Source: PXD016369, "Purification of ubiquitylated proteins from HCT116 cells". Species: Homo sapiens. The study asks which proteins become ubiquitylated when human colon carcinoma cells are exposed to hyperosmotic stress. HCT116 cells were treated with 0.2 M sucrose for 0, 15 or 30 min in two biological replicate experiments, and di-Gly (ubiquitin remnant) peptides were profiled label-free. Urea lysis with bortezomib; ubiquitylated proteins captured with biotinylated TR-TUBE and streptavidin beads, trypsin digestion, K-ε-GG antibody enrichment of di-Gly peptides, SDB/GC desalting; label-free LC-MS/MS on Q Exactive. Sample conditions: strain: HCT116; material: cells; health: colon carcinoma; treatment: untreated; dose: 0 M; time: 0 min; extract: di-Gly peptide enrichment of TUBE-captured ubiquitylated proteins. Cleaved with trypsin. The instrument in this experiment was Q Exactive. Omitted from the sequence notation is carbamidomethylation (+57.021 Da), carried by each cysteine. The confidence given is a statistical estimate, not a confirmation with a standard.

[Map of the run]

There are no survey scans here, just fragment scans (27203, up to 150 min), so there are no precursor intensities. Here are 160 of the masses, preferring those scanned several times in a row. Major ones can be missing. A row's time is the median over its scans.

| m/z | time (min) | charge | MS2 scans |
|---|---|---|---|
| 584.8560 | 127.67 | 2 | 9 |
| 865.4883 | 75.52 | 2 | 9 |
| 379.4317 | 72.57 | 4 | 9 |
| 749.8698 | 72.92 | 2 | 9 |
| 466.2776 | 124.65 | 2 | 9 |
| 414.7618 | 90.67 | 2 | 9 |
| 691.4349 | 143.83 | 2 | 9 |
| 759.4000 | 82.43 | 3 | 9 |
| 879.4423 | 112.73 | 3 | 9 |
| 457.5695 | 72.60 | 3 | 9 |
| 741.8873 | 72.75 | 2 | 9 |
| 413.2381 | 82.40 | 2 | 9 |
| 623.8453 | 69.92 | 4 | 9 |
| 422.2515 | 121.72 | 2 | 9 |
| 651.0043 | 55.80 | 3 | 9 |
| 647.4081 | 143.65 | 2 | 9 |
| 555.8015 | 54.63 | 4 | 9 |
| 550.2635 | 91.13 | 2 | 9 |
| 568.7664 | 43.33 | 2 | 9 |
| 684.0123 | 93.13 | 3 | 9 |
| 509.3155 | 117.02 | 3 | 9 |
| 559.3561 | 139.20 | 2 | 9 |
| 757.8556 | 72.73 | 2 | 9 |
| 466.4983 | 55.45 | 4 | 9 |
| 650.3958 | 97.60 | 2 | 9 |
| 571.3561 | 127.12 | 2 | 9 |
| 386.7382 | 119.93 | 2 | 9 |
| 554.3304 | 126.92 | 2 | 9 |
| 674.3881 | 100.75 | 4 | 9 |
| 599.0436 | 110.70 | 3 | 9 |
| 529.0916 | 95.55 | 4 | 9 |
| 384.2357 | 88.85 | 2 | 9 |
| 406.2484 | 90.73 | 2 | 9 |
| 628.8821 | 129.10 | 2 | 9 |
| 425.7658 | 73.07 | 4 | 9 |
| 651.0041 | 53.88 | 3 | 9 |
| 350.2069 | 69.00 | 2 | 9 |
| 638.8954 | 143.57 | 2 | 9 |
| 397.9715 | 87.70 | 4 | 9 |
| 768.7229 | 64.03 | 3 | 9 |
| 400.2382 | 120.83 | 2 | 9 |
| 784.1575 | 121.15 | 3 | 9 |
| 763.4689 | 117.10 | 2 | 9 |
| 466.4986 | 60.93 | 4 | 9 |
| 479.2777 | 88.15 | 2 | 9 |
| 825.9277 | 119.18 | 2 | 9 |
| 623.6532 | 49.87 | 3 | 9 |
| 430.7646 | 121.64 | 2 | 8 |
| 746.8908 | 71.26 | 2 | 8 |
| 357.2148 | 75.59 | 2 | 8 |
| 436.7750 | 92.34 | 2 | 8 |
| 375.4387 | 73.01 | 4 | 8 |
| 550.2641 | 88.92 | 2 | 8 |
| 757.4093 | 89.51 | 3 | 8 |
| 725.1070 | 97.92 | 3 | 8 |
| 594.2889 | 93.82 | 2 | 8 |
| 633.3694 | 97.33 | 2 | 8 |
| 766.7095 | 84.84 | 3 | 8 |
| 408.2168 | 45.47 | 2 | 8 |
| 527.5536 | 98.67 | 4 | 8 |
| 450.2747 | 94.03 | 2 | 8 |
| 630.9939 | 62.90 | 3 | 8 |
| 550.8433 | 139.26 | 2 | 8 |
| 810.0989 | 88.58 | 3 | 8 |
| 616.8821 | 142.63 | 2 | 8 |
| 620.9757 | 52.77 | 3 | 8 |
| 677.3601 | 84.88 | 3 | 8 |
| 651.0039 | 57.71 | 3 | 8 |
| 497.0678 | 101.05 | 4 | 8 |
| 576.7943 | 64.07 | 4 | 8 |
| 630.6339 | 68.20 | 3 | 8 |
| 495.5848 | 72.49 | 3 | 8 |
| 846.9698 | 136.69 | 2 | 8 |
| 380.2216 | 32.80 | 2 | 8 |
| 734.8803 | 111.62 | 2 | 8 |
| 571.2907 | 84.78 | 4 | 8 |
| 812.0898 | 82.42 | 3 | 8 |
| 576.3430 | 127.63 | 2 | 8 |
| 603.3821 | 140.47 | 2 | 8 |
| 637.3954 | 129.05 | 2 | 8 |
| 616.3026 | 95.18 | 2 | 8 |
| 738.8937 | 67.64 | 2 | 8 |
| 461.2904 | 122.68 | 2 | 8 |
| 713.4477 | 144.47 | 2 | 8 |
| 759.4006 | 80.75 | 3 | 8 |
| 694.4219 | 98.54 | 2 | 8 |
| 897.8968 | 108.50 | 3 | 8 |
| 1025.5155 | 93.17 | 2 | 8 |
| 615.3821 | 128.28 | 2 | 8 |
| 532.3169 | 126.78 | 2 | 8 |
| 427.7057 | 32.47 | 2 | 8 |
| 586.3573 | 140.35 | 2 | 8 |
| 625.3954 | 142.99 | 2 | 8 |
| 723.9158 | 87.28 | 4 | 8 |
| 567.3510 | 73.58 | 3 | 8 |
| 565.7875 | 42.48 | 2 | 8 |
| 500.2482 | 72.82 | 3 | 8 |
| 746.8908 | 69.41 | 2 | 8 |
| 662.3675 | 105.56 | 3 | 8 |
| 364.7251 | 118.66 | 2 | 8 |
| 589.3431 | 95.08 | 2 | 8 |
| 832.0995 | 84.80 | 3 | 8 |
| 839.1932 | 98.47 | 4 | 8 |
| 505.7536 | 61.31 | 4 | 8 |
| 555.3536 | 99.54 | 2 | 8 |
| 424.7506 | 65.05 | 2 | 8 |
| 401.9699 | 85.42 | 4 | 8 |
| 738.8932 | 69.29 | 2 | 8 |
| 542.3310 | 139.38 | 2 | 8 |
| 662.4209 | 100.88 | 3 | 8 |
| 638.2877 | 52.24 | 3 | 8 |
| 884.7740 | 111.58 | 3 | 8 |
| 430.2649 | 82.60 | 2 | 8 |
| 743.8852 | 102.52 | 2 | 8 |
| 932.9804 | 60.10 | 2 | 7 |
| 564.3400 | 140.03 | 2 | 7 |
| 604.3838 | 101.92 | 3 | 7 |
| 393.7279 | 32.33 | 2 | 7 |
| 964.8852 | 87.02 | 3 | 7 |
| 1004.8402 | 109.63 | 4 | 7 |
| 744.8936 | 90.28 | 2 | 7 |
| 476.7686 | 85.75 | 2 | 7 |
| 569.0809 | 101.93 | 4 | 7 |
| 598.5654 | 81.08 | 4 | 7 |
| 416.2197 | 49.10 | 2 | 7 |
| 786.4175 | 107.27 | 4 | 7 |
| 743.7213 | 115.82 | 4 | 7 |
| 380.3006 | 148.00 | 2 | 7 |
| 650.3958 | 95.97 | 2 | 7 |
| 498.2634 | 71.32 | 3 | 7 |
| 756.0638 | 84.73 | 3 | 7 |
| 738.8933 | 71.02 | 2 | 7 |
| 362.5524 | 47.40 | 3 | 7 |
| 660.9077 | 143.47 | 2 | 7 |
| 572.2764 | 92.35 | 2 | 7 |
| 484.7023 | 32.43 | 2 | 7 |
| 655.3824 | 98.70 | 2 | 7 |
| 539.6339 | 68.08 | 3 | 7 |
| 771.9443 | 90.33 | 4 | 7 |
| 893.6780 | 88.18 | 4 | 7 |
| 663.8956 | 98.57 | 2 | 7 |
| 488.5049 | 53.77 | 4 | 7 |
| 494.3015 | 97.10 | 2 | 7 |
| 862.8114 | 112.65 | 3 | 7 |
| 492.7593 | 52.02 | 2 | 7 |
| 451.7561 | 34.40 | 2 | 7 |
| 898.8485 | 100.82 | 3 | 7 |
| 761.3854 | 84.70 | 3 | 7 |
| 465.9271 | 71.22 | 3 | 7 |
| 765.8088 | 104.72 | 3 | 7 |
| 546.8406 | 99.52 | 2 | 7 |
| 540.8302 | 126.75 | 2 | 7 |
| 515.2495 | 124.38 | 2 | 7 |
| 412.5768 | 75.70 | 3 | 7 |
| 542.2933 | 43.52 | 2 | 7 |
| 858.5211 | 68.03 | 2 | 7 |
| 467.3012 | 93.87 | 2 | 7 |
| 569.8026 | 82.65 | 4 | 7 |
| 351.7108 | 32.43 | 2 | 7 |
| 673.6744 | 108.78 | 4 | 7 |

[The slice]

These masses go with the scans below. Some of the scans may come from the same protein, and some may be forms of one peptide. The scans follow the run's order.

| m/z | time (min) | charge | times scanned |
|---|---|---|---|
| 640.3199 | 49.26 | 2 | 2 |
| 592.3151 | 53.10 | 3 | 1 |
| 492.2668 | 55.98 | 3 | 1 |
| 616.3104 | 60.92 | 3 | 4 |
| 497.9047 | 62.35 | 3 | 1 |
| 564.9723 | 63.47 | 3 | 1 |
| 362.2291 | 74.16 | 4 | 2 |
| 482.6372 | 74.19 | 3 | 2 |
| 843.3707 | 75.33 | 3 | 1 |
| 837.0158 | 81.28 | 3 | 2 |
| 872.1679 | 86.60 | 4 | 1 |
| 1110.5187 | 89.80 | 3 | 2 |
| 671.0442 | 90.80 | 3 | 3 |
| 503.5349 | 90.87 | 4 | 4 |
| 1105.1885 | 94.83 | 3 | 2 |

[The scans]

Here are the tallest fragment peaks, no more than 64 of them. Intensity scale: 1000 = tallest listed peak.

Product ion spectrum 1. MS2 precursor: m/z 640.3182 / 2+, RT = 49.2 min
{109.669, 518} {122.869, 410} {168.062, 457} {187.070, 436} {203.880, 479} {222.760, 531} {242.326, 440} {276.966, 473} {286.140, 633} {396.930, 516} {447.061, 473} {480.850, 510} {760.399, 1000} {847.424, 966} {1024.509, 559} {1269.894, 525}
Possible sequences:
1. VGEFSGANK(+114.04)EK (prob. 70%)
2. VGEFSGANKEK(+114.04) (prob. 20%)
Too few site-determining ions to place the modification firmly.
Ion assignments (top candidate): {"b3": 286.14, "y6": 760.40, "y7": 847.42}

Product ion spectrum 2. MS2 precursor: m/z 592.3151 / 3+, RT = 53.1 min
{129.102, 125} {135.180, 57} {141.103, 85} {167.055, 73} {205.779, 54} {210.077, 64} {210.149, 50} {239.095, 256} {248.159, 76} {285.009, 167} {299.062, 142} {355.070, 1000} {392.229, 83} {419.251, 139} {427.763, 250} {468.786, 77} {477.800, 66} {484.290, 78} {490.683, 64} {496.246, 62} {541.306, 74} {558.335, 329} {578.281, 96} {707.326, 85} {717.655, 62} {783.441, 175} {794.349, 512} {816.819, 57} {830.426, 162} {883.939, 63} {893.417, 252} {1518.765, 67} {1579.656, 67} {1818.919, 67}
Possible sequences:
1. RIVDGK(+114.04)VVSETNDTK (prob. 99%)
Ion assignments: {"y1-18": 129.10, "y2": 248.16, "b6^2": 392.23, "b4": 484.29, "b5": 541.31, "y5": 578.28, "y6": 707.33, "b6": 783.44, "y7": 794.35, "y8": 893.42}

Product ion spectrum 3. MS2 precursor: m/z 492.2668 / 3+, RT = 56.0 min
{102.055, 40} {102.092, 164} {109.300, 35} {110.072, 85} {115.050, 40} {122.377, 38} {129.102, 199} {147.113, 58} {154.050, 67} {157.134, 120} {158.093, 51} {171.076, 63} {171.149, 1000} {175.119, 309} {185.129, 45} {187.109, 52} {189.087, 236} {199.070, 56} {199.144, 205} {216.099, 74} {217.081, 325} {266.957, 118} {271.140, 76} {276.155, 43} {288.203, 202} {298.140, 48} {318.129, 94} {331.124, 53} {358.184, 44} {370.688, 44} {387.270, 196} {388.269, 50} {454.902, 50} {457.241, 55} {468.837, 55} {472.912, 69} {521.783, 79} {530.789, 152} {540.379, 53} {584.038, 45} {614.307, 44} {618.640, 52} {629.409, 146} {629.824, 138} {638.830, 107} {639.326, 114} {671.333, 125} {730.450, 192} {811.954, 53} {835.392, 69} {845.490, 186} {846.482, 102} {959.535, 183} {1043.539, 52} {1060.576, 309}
Possible sequences:
1. VVSETNDTK(+114.04)VLR (prob. 99%)
Ion assignments: {"E immonium": 102.06, "y1-17": 158.09, "a2": 171.15, "y1": 175.12, "internal VS": 187.11, "internal SE-28": 189.09, "internal SE-18": 199.07, "b2": 199.14, "internal TN": 216.10, "internal SE": 217.08, "y2": 288.20, "internal SET": 318.13, "internal TND": 331.12, "y3": 387.27, "y8-18^2": 521.78, "y8^2": 530.79, "y4": 629.41, "y10-18^2": 629.82, "y10^2": 638.83, "y10^2 13C": 639.33, "y5": 730.45, "y6": 845.49, "y7": 959.54, "y8-17": 1043.54, "y8": 1060.58}

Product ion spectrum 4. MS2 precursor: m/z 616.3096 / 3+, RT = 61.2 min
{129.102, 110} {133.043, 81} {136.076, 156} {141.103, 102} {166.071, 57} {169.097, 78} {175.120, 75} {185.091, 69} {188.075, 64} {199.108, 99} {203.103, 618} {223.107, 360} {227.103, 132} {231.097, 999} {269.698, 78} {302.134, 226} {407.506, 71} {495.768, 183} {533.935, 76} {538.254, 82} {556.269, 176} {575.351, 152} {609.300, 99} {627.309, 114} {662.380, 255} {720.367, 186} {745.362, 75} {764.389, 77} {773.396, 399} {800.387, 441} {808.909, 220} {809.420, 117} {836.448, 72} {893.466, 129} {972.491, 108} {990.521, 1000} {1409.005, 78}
Possible sequences:
1. TEAPESK(+114.04)PGSSSSLSLR (prob. 99%)
Ion assignments: {"internal AP-28": 141.10, "internal AP": 169.10, "y1": 175.12, "internal PE-28": 199.11, "a2": 203.10, "internal PE": 227.10, "b2": 231.10, "b3": 302.13, "y10^2": 495.77, "internal PESK(+114.04)": 556.27, "y5": 575.35, "y6": 662.38, "y14-18^2": 764.39, "y14^2": 773.40, "y15^2": 808.91, "y8": 836.45, "y9": 893.47, "y10": 990.52}

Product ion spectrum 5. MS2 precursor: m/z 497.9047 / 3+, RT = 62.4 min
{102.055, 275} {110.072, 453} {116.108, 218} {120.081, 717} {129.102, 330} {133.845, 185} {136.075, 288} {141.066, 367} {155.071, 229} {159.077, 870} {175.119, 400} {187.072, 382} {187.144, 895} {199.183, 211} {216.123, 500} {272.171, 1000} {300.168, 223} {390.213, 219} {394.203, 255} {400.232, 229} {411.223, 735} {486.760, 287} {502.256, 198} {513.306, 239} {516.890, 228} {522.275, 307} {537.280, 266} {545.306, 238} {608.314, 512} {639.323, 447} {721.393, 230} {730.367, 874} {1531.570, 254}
Possible sequences:
1. GEEGFK(+114.04)GCLQPR (prob. 99%)
Ion assignments: {"E immonium": 102.06, "F immonium": 120.08, "a2": 159.08, "y1": 175.12, "b2": 187.07, "y2": 272.17, "y3": 400.23, "y7^2": 486.76, "y4": 513.31, "y6": 730.37}

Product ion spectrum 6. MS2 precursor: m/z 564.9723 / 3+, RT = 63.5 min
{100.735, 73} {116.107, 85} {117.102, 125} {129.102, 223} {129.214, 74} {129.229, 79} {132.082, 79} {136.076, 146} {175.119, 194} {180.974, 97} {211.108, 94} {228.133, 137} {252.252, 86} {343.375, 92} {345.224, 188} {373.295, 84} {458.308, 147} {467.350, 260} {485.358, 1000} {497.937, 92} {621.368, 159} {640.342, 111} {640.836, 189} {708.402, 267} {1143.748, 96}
Possible sequences:
1. VQSVSQNK(+114.04)SYLAVR (prob. 99%)
Ion assignments: {"Y immonium": 136.08, "y1": 175.12, "b2-17": 211.11, "b2": 228.13, "y3": 345.22, "y4": 458.31, "y5": 621.37, "y10^2": 640.34, "y6": 708.40}

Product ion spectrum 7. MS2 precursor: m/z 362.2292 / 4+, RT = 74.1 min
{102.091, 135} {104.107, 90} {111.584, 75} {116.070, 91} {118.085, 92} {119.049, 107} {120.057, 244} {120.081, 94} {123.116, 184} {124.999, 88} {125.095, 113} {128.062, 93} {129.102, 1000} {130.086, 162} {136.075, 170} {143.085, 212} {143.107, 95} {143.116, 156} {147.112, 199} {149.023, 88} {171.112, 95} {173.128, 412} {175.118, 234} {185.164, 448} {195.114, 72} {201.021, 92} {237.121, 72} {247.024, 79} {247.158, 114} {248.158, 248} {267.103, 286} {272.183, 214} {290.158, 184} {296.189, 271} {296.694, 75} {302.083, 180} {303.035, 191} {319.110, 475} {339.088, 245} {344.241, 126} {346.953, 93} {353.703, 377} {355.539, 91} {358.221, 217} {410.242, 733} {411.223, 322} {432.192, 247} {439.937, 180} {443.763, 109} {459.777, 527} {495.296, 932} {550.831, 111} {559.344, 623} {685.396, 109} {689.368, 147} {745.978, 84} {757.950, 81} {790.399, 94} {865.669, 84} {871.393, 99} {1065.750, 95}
Possible sequences:
1. KTVKAVIDRFLR (prob. 99%)
Ion assignments: {"F immonium": 120.08, "y1": 175.12, "y4^2": 296.19, "y5^2": 353.70, "y6^2": 410.24, "y11^3": 439.94, "y7^2": 459.78, "y8^2": 495.30, "y9-17^2": 550.83, "y9^2": 559.34, "y5-17": 689.37}

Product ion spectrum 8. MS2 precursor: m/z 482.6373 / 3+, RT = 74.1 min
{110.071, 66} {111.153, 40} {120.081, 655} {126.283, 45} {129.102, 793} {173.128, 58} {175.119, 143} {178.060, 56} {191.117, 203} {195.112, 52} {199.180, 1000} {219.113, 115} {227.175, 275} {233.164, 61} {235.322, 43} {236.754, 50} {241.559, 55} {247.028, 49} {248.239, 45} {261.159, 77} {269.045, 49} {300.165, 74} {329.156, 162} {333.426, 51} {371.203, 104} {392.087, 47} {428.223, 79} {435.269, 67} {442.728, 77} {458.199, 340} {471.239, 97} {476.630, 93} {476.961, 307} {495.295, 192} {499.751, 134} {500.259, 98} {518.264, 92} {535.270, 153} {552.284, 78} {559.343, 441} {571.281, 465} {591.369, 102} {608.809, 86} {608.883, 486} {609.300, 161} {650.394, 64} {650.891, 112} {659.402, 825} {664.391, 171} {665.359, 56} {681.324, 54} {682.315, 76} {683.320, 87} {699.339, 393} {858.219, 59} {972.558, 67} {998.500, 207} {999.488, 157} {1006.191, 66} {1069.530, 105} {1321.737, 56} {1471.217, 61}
The same neutral mass as scan 7, in a different charge state and at about the same time. Shared peaks include that scan's y1, y8^2 and y9^2.
Possible sequences:
1. KTVKAVIDRFLR (prob. 99%)
Ion assignments: {"F immonium": 120.08, "y1": 175.12, "y3": 435.27, "p-18^3": 476.63, "p-17^3": 476.96, "y8^2": 495.30, "y9^2": 559.34, "y4": 591.37, "y10^2": 608.88, "y11-18^2": 650.39, "y11-17^2": 650.89, "y11^2": 659.40, "y8-17": 972.56}

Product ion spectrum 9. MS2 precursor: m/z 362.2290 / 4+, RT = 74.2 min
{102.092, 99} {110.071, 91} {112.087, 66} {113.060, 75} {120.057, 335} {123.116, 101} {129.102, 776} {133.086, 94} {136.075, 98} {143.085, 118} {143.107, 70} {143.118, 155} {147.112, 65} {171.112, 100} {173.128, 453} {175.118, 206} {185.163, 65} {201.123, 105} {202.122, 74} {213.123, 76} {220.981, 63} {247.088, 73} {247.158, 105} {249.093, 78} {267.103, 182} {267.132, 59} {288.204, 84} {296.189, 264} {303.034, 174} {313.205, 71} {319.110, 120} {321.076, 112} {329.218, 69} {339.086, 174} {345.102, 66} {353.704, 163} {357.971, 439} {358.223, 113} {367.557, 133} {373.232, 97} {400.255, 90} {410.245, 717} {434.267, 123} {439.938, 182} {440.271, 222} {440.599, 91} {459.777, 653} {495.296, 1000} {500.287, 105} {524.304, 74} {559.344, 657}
The same precursor as scan 7 and at about the same time. Shared peaks include scan 7's y1, y4^2, y5^2, y6^2, y7^2, y8^2, y9^2 and y11^3.
Possible sequences:
1. KTVKAVIDRFLR (prob. 99%)
Ion assignments: {"R-17 immonium": 112.09, "internal AV-28": 143.12, "internal AV": 171.11, "internal TV-28": 173.13, "y1": 175.12, "internal TV": 201.12, "b2-17": 213.12, "y2": 288.20, "y4^2": 296.19, "b3": 329.22, "y5^2": 353.70, "p-17^4": 357.97, "p-17^4 13C": 358.22, "y9^3": 373.23, "internal TVKA": 400.26, "y6^2": 410.25, "y11^3": 439.94, "y11^3 13C": 440.27, "y7^2": 459.78, "y8^2": 495.30, "y9^2": 559.34}

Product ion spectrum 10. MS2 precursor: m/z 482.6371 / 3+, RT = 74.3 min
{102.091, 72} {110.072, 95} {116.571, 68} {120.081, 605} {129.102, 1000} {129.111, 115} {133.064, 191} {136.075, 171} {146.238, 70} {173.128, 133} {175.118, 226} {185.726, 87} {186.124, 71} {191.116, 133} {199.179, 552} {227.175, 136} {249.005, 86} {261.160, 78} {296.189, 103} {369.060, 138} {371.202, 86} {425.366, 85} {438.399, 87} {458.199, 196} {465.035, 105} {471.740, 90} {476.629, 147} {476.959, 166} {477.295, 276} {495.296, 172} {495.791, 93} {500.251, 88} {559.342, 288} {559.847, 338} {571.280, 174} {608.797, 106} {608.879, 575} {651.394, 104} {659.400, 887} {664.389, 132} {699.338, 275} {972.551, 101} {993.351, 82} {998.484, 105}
The same precursor as scan 8 and at about the same time. The peaks in common include scan 8's y1, y8^2, y9^2, y10^2 and y11^2.
Possible sequences:
1. KTVKAVIDRFLR (prob. 99%)
Ion assignments: {"F immonium": 120.08, "y1": 175.12, "y4^2": 296.19, "p-18^3": 476.63, "p-17^3": 476.96, "p-17^3 13C": 477.30, "y8^2": 495.30, "y9^2": 559.34, "y9^2 13C": 559.85, "y10^2": 608.88, "y11^2": 659.40, "y8-17": 972.55}

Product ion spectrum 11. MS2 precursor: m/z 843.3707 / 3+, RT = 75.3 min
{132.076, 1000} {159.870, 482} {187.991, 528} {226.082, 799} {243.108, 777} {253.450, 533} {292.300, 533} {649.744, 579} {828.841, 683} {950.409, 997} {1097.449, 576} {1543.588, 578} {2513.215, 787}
Possible sequences:
1. NQGSELSGVISSACDK(+114.04)ESNM(+15.99)ER (prob. 60%)
2. none of these (prob. 40%)
Ion assignments: {"b2-17": 226.08, "b2": 243.11, "y13^2": 828.84, "y16^2": 950.41, "y12": 1543.59}

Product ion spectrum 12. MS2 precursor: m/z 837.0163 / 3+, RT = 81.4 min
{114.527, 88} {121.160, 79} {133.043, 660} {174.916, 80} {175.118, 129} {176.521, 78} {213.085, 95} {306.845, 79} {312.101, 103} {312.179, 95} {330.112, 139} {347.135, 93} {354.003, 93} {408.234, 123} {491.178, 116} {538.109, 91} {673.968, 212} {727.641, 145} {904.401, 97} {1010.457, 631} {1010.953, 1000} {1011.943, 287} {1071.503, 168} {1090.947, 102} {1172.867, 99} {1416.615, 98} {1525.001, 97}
Possible sequences: no peptide assigned

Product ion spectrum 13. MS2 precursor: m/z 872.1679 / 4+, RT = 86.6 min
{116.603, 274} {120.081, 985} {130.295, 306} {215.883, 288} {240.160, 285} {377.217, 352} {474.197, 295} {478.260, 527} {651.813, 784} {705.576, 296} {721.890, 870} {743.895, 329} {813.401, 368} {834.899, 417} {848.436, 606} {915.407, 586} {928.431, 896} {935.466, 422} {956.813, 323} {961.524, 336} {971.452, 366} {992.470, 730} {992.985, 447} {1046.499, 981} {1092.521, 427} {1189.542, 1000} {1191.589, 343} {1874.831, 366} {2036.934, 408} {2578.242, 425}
Possible sequences:
1. RLLEDGEDFNLGDALDSSNSM(+15.99)QTIQK(+114.04)TTTR (prob. 60%)
2. none of these (prob. 40%)
Ion assignments: {"F immonium": 120.08, "y3": 377.22, "y4": 478.26, "b11^2": 651.81, "b7": 813.40, "b8": 928.43, "y7": 961.52, "y19^2": 1092.52, "b10": 1189.54}

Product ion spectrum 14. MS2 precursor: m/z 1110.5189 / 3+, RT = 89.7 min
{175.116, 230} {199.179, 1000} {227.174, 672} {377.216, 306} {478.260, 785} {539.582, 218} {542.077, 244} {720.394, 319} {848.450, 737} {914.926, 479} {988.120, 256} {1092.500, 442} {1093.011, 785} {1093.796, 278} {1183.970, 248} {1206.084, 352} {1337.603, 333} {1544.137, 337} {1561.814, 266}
Possible sequences:
1. LLEDGEDFNLGDALDSSNSM(+15.99)QTIQK(+114.04)TTTR (prob. 90%)
Ion assignments: {"y1": 175.12, "a2": 199.18, "b2": 227.17, "y3": 377.22, "y4": 478.26, "y5": 720.39, "y6": 848.45, "y19^2": 1092.50, "y19^2 13C": 1093.01, "y21^2": 1206.08}

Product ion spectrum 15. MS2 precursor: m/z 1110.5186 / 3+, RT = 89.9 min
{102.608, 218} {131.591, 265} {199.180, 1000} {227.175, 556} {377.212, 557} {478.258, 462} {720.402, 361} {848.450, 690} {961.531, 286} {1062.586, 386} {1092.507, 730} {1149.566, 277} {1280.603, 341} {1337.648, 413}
The same precursor as scan 14 and at about the same time. Shared peaks include scan 14's b2, y3, y4, y5, y6 and y19^2.
Possible sequences:
1. LLEDGEDFNLGDALDSSNSM(+15.99)QTIQK(+114.04)TTTR (prob. 90%)
Ion assignments: {"a2": 199.18, "b2": 227.18, "y3": 377.21, "y4": 478.26, "y5": 720.40, "y6": 848.45, "y7": 961.53, "y8": 1062.59, "y19^2": 1092.51}

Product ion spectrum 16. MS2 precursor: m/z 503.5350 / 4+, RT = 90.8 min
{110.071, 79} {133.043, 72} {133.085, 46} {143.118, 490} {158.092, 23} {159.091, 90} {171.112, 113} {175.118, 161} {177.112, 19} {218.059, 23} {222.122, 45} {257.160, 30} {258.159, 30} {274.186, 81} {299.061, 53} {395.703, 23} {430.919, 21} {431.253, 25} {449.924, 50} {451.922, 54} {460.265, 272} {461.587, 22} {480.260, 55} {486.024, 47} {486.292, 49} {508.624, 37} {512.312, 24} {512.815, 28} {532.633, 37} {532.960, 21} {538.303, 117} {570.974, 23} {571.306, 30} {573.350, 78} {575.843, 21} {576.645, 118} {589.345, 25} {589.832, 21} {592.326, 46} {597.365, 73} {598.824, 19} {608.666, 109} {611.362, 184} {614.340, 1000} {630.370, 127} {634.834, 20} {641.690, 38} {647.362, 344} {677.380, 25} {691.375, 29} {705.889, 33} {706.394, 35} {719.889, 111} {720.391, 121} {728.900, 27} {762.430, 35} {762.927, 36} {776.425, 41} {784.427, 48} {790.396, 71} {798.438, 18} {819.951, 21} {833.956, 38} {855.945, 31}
Possible sequences:
1. AVIDRFLRLHCGLWVR (prob. 99%)
Ion assignments: {"H immonium": 110.07, "C(cam) immonium": 133.04, "a2": 143.12, "y1-17": 158.09, "W immonium": 159.09, "b2": 171.11, "y1": 175.12, "internal CG": 218.06, "y3-17^2": 222.12, "y2-17": 257.16, "y2": 274.19, "y6^2": 395.70, "y3": 460.27, "b12^3": 480.26, "b8^2": 486.29, "y12^3": 538.30, "y4": 573.35, "y13^3": 576.65, "y9^2": 598.82, "b10^2": 611.36, "y14^3": 614.34, "y5": 630.37, "y15^3": 647.36, "b11^2": 691.38, "b12^2": 719.89, "y11-17^2": 720.39, "y11^2": 728.90, "b13^2": 776.43, "y6": 790.40, "y13-17^2": 855.95}

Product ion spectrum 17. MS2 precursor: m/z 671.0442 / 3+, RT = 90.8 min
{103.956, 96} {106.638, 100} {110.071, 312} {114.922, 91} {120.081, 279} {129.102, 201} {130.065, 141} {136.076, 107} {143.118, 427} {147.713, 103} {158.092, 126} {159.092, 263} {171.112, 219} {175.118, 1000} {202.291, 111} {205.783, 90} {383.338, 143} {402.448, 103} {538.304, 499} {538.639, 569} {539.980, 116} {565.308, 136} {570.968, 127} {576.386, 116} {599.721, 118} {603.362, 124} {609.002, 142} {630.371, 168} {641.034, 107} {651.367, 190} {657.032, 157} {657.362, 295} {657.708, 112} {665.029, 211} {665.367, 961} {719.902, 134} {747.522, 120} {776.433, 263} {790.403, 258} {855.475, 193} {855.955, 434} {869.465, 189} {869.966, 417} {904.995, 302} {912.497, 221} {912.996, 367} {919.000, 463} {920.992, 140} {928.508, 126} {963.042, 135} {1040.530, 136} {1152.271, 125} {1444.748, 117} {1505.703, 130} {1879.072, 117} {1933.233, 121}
The same neutral mass as scan 16, at another charge and at about the same time. Shared peaks include that scan's b2, b12^2, b13^2, y1, y5 and y6.
Possible sequences:
1. AVIDRFLRLHCGLWVR (prob. 99%)
Ion assignments: {"H immonium": 110.07, "F immonium": 120.08, "a2": 143.12, "y1-17": 158.09, "W immonium": 159.09, "b2": 171.11, "y1": 175.12, "b5-17": 538.30, "y5": 630.37, "p-18^3": 665.03, "p-17^3": 665.37, "b12^2": 719.90, "b13^2": 776.43, "y6": 790.40, "y13-18^2": 855.48, "y13-17^2": 855.96, "b14^2": 869.47, "y14-17^2": 912.50, "y14-17^2 13C": 913.00, "b15^2": 919.00, "y14^2": 920.99, "y8": 1040.53}

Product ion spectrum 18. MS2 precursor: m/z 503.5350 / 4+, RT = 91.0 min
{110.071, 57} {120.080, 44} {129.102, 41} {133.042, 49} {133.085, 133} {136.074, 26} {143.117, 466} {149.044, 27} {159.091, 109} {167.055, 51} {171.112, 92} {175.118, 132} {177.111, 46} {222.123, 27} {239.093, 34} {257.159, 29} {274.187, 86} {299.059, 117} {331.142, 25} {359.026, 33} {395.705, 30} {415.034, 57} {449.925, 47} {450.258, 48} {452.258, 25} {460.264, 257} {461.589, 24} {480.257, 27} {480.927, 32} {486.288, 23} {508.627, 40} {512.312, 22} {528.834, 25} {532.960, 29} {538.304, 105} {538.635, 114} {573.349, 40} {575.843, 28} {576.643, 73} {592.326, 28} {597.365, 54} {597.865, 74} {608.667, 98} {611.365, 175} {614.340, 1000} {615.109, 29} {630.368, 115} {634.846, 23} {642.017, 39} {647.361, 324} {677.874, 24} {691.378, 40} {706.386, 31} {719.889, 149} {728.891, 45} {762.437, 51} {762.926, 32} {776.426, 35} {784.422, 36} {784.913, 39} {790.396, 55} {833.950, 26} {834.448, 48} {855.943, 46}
Same precursor as scan 16 and at about the same time. Shared peaks include scan 16's y5, y6, y6^2, y11^2, y12^3, y13^3, y14^3 and y15^3.
Possible sequences:
1. AVIDRFLRLHCGLWVR (prob. 99%)
Ion assignments: {"H immonium": 110.07, "F immonium": 120.08, "C(cam) immonium": 133.04, "a2": 143.12, "W immonium": 159.09, "b2": 171.11, "y1": 175.12, "y3-17^2": 222.12, "y2-17": 257.16, "y2": 274.19, "internal CGL": 331.14, "y6^2": 395.71, "y3": 460.26, "b12^3": 480.26, "b8^2": 486.29, "y12^3": 538.30, "y12^3 13C": 538.64, "y4": 573.35, "y13^3": 576.64, "b10^2": 611.37, "y14^3": 614.34, "y5": 630.37, "y15^3": 647.36, "b11^2": 691.38, "b12^2": 719.89, "y11^2": 728.89, "b13^2": 776.43, "y6": 790.40, "y13-17^2": 855.94}

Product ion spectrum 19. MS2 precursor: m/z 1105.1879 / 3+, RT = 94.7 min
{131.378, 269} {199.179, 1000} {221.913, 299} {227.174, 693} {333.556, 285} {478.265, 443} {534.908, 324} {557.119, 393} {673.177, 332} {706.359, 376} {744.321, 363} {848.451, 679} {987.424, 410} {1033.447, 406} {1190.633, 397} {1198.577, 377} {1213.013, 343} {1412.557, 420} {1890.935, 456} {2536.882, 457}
Relative to scan 15, this peptide measures about 15.99 Da lighter. Shared peaks include scan 15's b2, y4 and y6.
Possible sequences:
1. LLEDGEDFNLGDALDSSNSMQTIQK(+114.04)TTTR (prob. 60%)
2. none of these (prob. 40%)
Ion assignments: {"a2": 199.18, "b2": 227.17, "y4": 478.27, "y6": 848.45, "b9": 1033.45, "y9": 1190.63}

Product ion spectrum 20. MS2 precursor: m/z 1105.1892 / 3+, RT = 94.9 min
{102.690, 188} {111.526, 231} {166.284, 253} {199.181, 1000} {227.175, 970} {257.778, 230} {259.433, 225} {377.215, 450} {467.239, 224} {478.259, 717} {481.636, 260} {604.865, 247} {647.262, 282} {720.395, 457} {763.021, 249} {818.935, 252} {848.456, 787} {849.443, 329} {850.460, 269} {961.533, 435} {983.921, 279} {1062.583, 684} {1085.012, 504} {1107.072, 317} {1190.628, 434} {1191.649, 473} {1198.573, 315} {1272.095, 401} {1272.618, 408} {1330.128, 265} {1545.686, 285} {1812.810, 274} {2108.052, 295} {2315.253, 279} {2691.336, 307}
Against scan 15, the neutral mass is about 15.99 Da lighter. Recurring here: that scan's b2, y3, y4, y5, y6, y7 and y8.
Possible sequences:
1. LLEDGEDFNLGDALDSSNSMQTIQK(+114.04)TTTR (prob. 90%)
Ion assignments: {"a2": 199.18, "b2": 227.18, "y3": 377.22, "y4": 478.26, "y5": 720.40, "y6": 848.46, "y7": 961.53, "y8": 1062.58, "y9": 1190.63}

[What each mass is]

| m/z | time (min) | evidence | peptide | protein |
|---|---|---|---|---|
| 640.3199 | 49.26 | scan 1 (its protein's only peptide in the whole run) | VGEFSGANK(+114.04)EK (site uncertain) | TXN (rests on one peptide) |
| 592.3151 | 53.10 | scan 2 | RIVDGK(+114.04)VVSETNDTK | KRT18 (or a close relative) |
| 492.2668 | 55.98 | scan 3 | VVSETNDTK(+114.04)VLR | KRT18 (or a close relative) |
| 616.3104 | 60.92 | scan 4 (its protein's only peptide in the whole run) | TEAPESK(+114.04)PGSSSSLSLR | CLN3 (rests on one peptide) |
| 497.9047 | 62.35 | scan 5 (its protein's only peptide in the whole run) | GEEGFK(+114.04)GCLQPR | PHRF1 (rests on one peptide) |
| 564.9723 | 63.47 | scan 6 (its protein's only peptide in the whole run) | VQSVSQNK(+114.04)SYLAVR | NOL7 (rests on one peptide) |
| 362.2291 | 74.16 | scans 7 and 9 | KTVKAVIDRFLR | MRPL35 |
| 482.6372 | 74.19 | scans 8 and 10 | KTVKAVIDRFLR | MRPL35 |
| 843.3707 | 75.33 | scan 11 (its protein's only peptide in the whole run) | NQGSELSGVISSACDK(+114.04)ESNM(+15.99)ER (uncertain) | BUB1, if the peptide is right (rests on one peptide) |
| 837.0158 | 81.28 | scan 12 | unknown | - |
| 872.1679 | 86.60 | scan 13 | RLLEDGEDFNLGDALDSSNSM(+15.99)QTIQK(+114.04)TTTR (uncertain) | KRT18 (or a close relative), if the peptide is right |
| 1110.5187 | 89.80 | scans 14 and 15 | LLEDGEDFNLGDALDSSNSM(+15.99)QTIQK(+114.04)TTTR | KRT18 (or a close relative) |
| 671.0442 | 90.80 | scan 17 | AVIDRFLRLHCGLWVR | MRPL35 |
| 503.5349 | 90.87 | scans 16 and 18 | AVIDRFLRLHCGLWVR | MRPL35 |
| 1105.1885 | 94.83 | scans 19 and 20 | LLEDGEDFNLGDALDSSNSMQTIQK(+114.04)TTTR | KRT18 (or a close relative) |

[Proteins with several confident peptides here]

- Scans 2, 3, 14, 15 and 20: 3 peptides of Keratin, type I cytoskeletal 18 (KRT18, P05783). These scans cover residues 383-429 of its 430 residues. Scans 13 and 19 may belong here too.
- Scans 7, 8, 9, 10, 16, 17 and 18: 2 peptides of Large ribosomal subunit protein bL35m (MRPL35, Q9NZE8). These scans cover residues 105-124 of its 188 residues.